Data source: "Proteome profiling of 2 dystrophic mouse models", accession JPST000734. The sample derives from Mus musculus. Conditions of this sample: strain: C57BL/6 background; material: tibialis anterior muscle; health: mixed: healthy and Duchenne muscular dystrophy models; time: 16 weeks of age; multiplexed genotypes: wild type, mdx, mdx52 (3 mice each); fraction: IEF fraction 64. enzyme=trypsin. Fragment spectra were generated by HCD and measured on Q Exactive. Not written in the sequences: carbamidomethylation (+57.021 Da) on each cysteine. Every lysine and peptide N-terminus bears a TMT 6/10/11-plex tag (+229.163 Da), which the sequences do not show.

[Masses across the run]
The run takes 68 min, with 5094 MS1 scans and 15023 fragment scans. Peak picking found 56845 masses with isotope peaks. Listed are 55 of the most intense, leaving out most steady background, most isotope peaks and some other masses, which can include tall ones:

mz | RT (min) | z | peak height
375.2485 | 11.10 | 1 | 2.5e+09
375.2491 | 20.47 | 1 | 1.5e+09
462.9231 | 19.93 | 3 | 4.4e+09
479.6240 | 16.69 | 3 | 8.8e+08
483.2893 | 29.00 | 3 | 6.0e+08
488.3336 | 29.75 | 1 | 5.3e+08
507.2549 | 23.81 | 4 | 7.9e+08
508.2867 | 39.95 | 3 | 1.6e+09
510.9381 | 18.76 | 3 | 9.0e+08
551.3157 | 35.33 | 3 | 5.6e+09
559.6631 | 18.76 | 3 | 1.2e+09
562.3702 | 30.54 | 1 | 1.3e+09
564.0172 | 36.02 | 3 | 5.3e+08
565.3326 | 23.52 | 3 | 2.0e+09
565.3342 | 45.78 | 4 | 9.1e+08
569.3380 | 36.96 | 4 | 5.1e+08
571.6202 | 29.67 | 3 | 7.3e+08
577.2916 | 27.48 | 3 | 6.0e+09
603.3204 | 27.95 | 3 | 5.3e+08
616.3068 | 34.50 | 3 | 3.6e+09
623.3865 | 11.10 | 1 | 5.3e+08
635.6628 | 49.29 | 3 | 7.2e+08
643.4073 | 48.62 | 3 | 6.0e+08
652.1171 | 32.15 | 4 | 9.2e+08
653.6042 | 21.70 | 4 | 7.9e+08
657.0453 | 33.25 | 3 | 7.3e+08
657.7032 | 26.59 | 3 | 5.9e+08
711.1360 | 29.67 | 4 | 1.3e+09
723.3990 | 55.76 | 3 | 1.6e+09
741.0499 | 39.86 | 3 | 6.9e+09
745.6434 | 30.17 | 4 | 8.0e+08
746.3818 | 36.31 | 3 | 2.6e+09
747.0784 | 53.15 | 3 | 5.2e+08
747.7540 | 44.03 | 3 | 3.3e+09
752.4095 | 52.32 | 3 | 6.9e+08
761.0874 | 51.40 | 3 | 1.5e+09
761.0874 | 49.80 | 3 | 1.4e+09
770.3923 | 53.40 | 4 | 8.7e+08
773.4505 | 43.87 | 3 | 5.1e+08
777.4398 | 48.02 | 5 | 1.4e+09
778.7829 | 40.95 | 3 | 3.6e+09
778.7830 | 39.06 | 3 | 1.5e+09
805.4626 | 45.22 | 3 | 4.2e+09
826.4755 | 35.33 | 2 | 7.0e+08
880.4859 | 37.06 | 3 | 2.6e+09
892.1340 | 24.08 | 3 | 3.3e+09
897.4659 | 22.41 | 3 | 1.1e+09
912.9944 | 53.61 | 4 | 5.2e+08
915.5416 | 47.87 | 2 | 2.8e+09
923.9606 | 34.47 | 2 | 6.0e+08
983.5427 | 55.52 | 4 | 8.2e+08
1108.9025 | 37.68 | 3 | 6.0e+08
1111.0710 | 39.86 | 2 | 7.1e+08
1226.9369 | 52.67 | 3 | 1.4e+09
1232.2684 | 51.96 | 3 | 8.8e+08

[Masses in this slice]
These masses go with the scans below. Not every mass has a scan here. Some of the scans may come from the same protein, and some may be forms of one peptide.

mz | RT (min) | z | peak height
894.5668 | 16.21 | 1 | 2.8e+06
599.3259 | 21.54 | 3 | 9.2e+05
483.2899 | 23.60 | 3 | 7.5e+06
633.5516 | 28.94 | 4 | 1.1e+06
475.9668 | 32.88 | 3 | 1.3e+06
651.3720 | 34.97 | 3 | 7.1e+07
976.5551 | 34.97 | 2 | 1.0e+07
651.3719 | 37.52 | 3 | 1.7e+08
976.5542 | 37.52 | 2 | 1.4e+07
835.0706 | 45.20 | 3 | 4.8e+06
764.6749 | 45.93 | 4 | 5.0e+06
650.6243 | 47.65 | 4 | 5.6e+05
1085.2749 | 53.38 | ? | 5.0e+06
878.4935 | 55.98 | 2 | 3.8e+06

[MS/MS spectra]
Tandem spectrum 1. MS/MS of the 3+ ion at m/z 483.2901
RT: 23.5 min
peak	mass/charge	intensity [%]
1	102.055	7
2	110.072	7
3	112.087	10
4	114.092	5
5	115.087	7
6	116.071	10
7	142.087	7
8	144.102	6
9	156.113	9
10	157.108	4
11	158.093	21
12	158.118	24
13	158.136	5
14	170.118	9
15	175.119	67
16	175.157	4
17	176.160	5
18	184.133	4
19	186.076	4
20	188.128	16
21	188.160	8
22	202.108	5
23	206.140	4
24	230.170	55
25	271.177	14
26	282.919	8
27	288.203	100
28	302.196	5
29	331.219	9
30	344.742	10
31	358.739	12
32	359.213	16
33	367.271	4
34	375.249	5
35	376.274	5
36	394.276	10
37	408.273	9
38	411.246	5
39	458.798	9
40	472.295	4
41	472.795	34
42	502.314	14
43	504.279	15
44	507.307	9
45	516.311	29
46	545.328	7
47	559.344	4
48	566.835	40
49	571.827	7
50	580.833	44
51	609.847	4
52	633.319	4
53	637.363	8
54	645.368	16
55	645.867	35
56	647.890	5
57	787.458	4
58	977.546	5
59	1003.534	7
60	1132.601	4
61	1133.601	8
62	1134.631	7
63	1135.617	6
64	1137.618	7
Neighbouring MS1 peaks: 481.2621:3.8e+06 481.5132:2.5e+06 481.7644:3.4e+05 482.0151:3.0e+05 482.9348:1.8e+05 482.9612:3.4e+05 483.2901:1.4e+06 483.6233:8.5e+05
Ranking:
* EKVESELR (near certain, 99%)
From: 14-3-3 protein theta (Ywhaq, P68254)
Peak labels:
mz,ion
175.119,y1
288.203,y2
504.279,y4
633.319,y5
545.328,y7^2
359.213,b1
358.739,b2^2
408.273,b3^2
472.795,b4^2
516.311,b5^2
580.833,b6^2
157.108,y1-H2O
158.093,y1-NH3
271.177,y2-NH3
507.307,b5-H2O^2
571.827,b6-H2O^2
331.219,a1
102.055,immonium E
112.087,immonium R-NH3
230.170,whole tag

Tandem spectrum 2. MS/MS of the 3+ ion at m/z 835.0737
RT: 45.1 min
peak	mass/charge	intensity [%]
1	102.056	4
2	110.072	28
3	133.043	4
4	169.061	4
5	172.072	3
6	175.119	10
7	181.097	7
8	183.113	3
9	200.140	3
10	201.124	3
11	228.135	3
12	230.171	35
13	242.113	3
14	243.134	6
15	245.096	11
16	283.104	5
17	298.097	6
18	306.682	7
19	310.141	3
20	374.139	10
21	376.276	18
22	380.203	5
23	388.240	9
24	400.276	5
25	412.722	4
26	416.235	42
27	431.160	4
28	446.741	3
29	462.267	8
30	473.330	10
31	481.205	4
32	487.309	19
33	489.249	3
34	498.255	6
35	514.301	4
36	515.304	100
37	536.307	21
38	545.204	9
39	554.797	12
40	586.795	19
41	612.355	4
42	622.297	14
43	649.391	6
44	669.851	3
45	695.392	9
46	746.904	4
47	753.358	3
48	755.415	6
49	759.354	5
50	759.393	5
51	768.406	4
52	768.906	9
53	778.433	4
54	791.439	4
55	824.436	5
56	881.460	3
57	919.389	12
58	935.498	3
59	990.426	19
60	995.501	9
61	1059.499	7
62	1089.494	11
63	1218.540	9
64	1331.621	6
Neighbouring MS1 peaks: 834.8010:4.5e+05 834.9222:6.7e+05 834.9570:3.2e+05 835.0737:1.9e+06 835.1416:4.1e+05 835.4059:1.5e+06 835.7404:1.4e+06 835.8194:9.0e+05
Ranking:
* GEVPM(+15.99)EGNLLEVACHCSSLR (near certain, 99%)
From: Supervillin (Svil, Q8K4L3)
Peak labels:
mz,ion
175.119,y1
462.267,y4
622.297,y5
759.354,y6
919.389,y7
990.426,y8
1089.494,y9
1218.540,y10
1331.621,y11
416.235,b2
515.304,b3
612.355,b4
759.393,b5
1059.499,b8
695.392,b5-CH4SO
824.436,b6-CH4SO
881.460,b7-CH4SO
995.501,b8-CH4SO
388.240,a2
487.309,a3
172.072,internal-GN
183.113,internal-SL-H2O
200.140,internal-NL-CO
201.124,internal-SL
228.135,internal-NL
243.134,internal-LE
245.096,internal-PM(+15.99)
298.097,internal-CH
374.139,internal-PM(+15.99)E
431.160,internal-PM(+15.99)EG
545.204,internal-PM(+15.99)EGN
102.056,immonium E
110.072,immonium H
133.043,immonium C(cam)
230.171,whole tag

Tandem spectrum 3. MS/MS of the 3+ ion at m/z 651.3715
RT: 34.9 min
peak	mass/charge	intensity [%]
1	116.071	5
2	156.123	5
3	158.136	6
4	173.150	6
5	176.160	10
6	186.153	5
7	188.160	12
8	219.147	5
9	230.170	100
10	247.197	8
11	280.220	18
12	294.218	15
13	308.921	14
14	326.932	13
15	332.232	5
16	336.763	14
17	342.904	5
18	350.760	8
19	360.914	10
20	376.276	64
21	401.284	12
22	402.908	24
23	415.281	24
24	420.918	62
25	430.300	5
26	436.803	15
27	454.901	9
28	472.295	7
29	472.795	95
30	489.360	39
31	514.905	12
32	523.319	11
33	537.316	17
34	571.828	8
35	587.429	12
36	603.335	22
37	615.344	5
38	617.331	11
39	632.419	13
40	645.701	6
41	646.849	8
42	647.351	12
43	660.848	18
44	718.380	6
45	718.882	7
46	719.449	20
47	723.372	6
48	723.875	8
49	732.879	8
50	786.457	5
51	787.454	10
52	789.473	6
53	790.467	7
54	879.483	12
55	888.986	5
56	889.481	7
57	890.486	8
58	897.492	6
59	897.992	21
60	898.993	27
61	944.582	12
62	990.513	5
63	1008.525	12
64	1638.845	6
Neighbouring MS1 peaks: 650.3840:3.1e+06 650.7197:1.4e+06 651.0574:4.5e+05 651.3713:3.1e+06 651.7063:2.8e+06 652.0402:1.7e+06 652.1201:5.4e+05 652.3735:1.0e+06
Ranking:
* KLEDECTELK (near certain, 99%)
From: Myosin-7B (Myh7b, A2AQP0)
Peak labels:
mz,ion
376.276,y1
489.360,y2
719.449,y4
879.483,y5
1008.525,y6
587.429,b1
294.218,b1^2
350.760,b2^2
415.281,b3^2
944.582,b4
472.795,b4^2
537.316,b5^2
617.331,b6^2
990.513,y6-H2O
723.372,b8-H2O^2
645.701,precursor-NH3^3
230.170,whole tag
723.875,b8-H2O^2 isotope

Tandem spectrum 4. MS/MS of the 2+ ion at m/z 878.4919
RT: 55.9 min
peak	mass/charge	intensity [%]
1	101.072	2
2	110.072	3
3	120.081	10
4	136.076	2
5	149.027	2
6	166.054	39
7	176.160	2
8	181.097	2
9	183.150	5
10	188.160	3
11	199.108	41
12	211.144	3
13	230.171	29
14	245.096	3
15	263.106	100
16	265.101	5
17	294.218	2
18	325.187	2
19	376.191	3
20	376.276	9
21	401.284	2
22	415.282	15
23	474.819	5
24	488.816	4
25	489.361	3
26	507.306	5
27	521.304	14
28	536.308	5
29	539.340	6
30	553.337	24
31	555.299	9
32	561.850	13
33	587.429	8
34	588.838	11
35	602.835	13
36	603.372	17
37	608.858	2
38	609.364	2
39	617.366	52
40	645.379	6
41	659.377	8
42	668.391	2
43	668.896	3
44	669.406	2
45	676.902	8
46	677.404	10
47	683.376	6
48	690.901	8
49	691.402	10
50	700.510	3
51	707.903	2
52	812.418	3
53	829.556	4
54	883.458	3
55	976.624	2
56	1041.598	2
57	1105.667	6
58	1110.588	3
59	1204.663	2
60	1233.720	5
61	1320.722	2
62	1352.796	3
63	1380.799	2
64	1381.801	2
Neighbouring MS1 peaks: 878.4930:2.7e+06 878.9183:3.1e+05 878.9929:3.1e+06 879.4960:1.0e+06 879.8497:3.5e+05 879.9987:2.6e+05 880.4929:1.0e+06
Ranking:
* KIEFEQFLPM(+15.99) (near certain, 98%)
From: Myosin light chain 1/3, skeletal muscle isoform (Myl1, P05977)
Peak labels:
mz,ion
166.054,y1
263.106,y2
376.191,y3
587.429,b1
700.510,b2
829.556,b3
976.624,b4
1105.667,b5
553.337,b5^2
1233.720,b6
617.366,b6^2
1380.799,b7
690.901,b7^2
199.108,y2-CH4SO
245.096,y2-H2O
608.858,b6-NH3^2
1352.796,a7
183.150,internal-LP-CO
211.144,internal-LP
101.072,immonium Q
120.081,immonium F
230.171,whole tag
609.364,b6-NH3^2 isotope
691.402,b7^2 isotope
1381.801,b7 isotope

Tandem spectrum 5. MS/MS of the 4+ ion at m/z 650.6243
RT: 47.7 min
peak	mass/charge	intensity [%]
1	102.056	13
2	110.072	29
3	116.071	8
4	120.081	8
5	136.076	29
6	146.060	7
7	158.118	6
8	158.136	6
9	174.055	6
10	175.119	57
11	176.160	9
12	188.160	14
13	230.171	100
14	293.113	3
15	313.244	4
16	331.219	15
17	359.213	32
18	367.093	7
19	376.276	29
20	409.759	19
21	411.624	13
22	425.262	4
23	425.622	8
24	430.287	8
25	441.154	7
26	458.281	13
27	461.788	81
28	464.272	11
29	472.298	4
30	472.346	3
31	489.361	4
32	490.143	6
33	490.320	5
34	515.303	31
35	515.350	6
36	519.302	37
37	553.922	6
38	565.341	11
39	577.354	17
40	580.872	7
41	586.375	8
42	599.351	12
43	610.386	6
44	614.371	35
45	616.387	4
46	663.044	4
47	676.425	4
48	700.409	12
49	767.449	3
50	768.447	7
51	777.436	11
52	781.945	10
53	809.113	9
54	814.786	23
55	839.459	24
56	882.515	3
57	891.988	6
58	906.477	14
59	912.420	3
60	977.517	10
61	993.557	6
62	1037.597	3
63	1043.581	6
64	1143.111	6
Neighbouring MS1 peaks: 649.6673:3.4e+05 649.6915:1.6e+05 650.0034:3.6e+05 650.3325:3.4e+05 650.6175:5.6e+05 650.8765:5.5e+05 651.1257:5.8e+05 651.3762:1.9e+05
Ranking: not identified

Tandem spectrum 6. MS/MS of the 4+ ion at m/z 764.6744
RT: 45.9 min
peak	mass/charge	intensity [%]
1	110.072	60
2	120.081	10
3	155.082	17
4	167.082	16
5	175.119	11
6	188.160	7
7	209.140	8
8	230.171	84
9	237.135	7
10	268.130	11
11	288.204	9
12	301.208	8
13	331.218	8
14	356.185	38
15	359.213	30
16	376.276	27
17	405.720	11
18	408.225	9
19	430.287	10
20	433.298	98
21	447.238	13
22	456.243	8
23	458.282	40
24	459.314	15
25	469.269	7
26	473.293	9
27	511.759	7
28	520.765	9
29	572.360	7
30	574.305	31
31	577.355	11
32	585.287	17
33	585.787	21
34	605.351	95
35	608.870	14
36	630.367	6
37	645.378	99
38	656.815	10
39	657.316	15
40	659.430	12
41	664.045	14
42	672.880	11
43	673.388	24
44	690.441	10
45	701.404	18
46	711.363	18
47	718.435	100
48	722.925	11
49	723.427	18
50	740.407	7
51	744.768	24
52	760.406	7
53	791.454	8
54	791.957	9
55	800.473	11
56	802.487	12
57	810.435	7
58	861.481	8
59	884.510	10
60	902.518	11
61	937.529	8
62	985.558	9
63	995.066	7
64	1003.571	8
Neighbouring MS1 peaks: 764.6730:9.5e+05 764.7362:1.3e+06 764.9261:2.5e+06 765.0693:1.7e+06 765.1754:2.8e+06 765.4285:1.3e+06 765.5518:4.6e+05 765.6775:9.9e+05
Ranking:
* EVFLPSTPGLGM(+15.99)HVEVKDPDGK (near certain, 98%)
From: Transmembrane emp24 domain-containing protein 4 (Tmed4, Q8R1V4)
Peak labels:
mz,ion
376.276,y1
433.298,y2
645.378,y4
760.406,y5
608.870,y7^2
673.388,y8^2
722.925,y9^2
791.454,y10^2
359.213,b1
458.282,b2
605.351,b3
718.435,b4
902.518,b6
1003.571,b7
884.510,b6-H2O
985.558,b7-H2O
331.218,a1
430.287,a2
577.355,a3
690.441,a4
155.082,internal-PG
209.140,internal-HV-CO
237.135,internal-HV
473.293,internal-KD
572.360,internal-VKD
701.404,internal-EVKD
110.072,immonium H
120.081,immonium F
230.171,whole tag
723.427,y9^2 isotope
791.957,y10^2 isotope

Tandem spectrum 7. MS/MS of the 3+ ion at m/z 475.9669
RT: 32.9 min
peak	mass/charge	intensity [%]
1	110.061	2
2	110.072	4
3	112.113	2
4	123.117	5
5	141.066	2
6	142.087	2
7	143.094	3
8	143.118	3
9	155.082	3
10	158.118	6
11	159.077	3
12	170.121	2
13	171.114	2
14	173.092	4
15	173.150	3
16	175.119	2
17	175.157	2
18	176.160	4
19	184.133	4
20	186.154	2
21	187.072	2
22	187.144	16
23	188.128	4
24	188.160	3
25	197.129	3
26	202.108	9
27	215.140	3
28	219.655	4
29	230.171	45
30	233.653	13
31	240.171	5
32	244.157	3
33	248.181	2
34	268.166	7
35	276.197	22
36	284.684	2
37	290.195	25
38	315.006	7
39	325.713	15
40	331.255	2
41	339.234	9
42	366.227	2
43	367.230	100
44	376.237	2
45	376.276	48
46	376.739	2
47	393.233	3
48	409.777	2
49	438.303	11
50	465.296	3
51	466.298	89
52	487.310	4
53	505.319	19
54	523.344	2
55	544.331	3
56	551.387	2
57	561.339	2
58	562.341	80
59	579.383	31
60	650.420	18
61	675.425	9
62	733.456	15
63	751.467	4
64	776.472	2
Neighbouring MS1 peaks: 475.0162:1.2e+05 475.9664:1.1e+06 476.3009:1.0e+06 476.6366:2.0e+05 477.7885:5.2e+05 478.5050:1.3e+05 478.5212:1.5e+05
Ranking:
* HVLATLGEK (near certain, 99%)
From: Myosin light chain 1/3, skeletal muscle isoform (Myl1, P05977) (or a close relative)
Peak labels:
mz,ion
376.276,y1
505.319,y2
562.341,y3
675.425,y4
776.472,y5
367.230,b1
466.298,b2
233.653,b2^2
579.383,b3
290.195,b3^2
650.420,b4
325.713,b4^2
751.467,b5
376.237,b5^2
487.310,y2-H2O
244.157,y2-H2O^2
544.331,y3-H2O
733.456,b5-H2O
339.234,a1
438.303,a2
551.387,a3
143.118,internal-LG-CO
155.082,internal-AT-H2O
159.077,internal-GE-CO
171.114,internal-LG
173.092,internal-AT
187.072,internal-GE
187.144,internal-TL-CO
197.129,internal-TL-H2O
215.140,internal-TL
110.072,immonium H
230.171,whole tag

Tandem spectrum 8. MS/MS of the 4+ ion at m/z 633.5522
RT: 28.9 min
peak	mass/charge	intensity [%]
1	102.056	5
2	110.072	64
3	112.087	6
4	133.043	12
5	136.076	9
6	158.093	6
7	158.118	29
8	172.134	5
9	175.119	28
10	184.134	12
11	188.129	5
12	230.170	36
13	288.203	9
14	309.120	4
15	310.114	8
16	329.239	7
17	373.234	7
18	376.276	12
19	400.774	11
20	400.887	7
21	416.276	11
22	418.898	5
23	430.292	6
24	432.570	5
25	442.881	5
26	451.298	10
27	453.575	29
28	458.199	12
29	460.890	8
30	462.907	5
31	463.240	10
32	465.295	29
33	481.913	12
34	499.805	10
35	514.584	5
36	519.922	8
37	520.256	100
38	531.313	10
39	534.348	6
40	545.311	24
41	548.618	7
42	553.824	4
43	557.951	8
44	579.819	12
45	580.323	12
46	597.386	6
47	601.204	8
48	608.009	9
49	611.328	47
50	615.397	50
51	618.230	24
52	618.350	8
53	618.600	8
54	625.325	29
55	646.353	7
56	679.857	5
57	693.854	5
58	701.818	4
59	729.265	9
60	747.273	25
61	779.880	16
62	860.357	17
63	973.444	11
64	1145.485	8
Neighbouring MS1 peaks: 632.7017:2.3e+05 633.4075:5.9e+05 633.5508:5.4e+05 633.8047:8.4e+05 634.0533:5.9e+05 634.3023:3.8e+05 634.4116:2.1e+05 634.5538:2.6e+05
Ranking:
* VNKECCHGDLLECAD(-18.01)DR (toss-up, 45%)
* VNKECCHGDLLECADD(-18.01)R (toss-up, 45%)
From: Albumin (Alb, P07724)
Peak labels (top candidate):
mz,ion
175.119,y1
458.199,y4
618.230,y5
747.273,y6
860.357,y7
973.444,y8
1145.485,y10
329.239,b1
400.774,b3^2
465.295,b4^2
545.311,b5^2
625.325,b6^2
693.854,b7^2
462.907,b7^3
481.913,b8^3
779.880,b9^2
520.256,b9^3
557.951,b10^3
158.093,y1-NH3
601.204,y5-NH3
729.265,y6-H2O
310.114,internal-HGD
102.056,immonium E
110.072,immonium H
112.087,immonium R-NH3
133.043,immonium C(cam)
230.170,whole tag

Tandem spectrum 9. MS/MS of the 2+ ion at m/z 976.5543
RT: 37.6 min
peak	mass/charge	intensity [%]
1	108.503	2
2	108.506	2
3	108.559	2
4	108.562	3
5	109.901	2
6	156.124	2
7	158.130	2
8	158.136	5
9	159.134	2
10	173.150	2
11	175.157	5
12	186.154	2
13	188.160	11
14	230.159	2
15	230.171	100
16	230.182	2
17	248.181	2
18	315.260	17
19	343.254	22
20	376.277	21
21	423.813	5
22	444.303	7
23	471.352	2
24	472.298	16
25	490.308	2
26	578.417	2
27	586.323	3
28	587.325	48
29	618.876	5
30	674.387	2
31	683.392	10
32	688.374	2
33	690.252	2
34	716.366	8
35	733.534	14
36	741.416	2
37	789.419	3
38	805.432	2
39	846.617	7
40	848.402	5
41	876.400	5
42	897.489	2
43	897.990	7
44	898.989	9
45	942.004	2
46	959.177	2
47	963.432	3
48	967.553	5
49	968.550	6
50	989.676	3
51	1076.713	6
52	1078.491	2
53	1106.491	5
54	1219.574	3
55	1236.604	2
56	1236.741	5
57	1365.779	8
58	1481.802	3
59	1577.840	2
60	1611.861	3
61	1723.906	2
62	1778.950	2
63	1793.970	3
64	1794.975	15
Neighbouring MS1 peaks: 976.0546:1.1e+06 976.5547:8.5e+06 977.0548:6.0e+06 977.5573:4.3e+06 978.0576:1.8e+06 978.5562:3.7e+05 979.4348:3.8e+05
Ranking:
* LEDECTELKK (near certain, 99%)
From: Myosin-7B (Myh7b, A2AQP0)
Peak labels:
mz,ion
376.277,y1
733.534,y2
846.617,y3
1076.713,y5
1236.741,y6
618.876,y6^2
1365.779,y7
683.392,y7^2
805.432,y9^2
343.254,b1
472.298,b2
587.325,b3
716.366,b4
876.400,b5
1106.491,b7
1219.574,b8
674.387,y7-H2O^2
315.260,a1
444.303,a2
688.374,a4
848.402,a5
1078.491,a7
967.553,precursor-H2O^2
471.352,internal-LK
230.171,whole tag

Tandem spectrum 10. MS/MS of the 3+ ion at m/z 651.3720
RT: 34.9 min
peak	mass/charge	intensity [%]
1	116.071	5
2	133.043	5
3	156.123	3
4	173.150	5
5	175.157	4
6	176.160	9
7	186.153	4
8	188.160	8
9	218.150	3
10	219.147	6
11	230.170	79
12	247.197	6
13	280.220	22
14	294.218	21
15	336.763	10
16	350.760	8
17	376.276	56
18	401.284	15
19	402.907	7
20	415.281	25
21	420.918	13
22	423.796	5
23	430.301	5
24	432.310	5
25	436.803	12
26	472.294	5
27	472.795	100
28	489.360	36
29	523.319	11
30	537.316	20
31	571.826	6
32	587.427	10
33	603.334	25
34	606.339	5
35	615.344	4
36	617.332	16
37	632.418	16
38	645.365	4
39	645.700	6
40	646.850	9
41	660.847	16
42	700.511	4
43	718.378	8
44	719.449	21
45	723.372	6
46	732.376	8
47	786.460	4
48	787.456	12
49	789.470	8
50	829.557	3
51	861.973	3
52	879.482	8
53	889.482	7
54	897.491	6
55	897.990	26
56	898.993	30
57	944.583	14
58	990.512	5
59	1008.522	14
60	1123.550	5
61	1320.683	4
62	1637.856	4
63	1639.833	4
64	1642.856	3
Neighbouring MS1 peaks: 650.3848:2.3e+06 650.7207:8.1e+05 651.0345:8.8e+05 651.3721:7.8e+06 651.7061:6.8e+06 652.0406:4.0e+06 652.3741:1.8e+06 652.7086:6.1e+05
Same precursor as scan 3 and at about the same time. Recurring here: that scan's b4^2, b5^2, b6^2, y1, y2, y4, y5 and y6.
Ranking:
* KLEDECTELK (near certain, 99%)
From: Myosin-7B (Myh7b, A2AQP0)
Peak labels:
mz,ion
376.276,y1
489.360,y2
719.449,y4
879.482,y5
1008.522,y6
1123.550,y7
587.427,b1
294.218,b1^2
700.511,b2
350.760,b2^2
829.557,b3
415.281,b3^2
944.583,b4
472.795,b4^2
537.316,b5^2
617.332,b6^2
732.376,b8^2
990.512,y6-H2O
723.372,b8-H2O^2
645.365,precursor-H2O^3
645.700,precursor-NH3^3
133.043,immonium C(cam)
230.170,whole tag

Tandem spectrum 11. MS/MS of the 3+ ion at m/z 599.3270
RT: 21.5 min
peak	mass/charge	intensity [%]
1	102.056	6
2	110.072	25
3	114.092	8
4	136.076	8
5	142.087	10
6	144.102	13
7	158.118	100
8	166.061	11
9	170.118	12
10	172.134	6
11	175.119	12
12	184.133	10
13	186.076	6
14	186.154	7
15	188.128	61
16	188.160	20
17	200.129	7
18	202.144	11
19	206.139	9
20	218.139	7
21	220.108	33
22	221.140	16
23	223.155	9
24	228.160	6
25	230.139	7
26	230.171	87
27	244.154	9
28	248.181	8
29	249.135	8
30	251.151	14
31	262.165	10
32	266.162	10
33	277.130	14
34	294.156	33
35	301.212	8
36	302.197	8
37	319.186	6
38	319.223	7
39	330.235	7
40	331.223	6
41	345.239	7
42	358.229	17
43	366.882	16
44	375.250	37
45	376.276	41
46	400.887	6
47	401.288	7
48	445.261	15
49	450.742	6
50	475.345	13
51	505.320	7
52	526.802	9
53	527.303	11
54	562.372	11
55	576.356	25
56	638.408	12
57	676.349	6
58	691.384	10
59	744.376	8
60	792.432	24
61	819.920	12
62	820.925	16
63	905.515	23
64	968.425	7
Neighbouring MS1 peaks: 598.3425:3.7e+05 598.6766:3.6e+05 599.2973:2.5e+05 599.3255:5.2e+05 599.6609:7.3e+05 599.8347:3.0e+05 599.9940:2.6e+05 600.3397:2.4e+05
Ranking:
* QSPSDREEYVK (very likely, 90%)
From: Anoctamin-1 (Ano1, Q8BHY3)
Peak labels:
mz,ion
376.276,y1
475.345,y2
638.408,y3
526.802,y6^2
358.229,b1
445.261,b2
744.376,b5
450.742,b6^2
330.235,a1
102.056,immonium E
136.076,immonium Y
230.171,whole tag
527.303,y6^2 isotope

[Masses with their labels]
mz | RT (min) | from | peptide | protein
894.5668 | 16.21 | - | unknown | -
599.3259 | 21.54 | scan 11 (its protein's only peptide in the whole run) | QSPSDREEYVK | Ano1 (rests on one peptide)
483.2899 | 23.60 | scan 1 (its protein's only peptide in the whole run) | EKVESELR | Ywhaq (rests on one peptide)
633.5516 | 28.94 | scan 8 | VNKECCHGDLLECAD(-18.01)DR (site uncertain) | Alb
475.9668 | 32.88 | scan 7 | HVLATLGEK | Myl1 (or a close relative)
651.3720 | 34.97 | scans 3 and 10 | KLEDECTELK | Myh7b
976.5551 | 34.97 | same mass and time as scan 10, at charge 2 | KLEDECTELK | Myh7b
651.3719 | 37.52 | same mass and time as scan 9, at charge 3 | LEDECTELKK | Myh7b
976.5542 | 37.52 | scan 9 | LEDECTELKK | Myh7b
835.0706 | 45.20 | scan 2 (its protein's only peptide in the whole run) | GEVPM(+15.99)EGNLLEVACHCSSLR | Svil (rests on one peptide)
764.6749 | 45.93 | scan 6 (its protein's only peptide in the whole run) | EVFLPSTPGLGM(+15.99)HVEVKDPDGK | Tmed4 (rests on one peptide)
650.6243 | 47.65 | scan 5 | unknown | -
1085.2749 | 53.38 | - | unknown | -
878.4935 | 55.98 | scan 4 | KIEFEQFLPM(+15.99) | Myl1

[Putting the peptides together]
- Scans 3, 9 and 10: 2 peptides of Myosin-7B (Myh7b, A2AQP0). These scans cover residues 949-959 of its 1941 residues.
- Scans 4 and 7: 2 peptides of Myosin light chain 1/3, skeletal muscle isoform (Myl1, P05977). These scans cover residues 101-110 and 148-156 of its 188 residues. 1 of the peptides could also come from a close relative.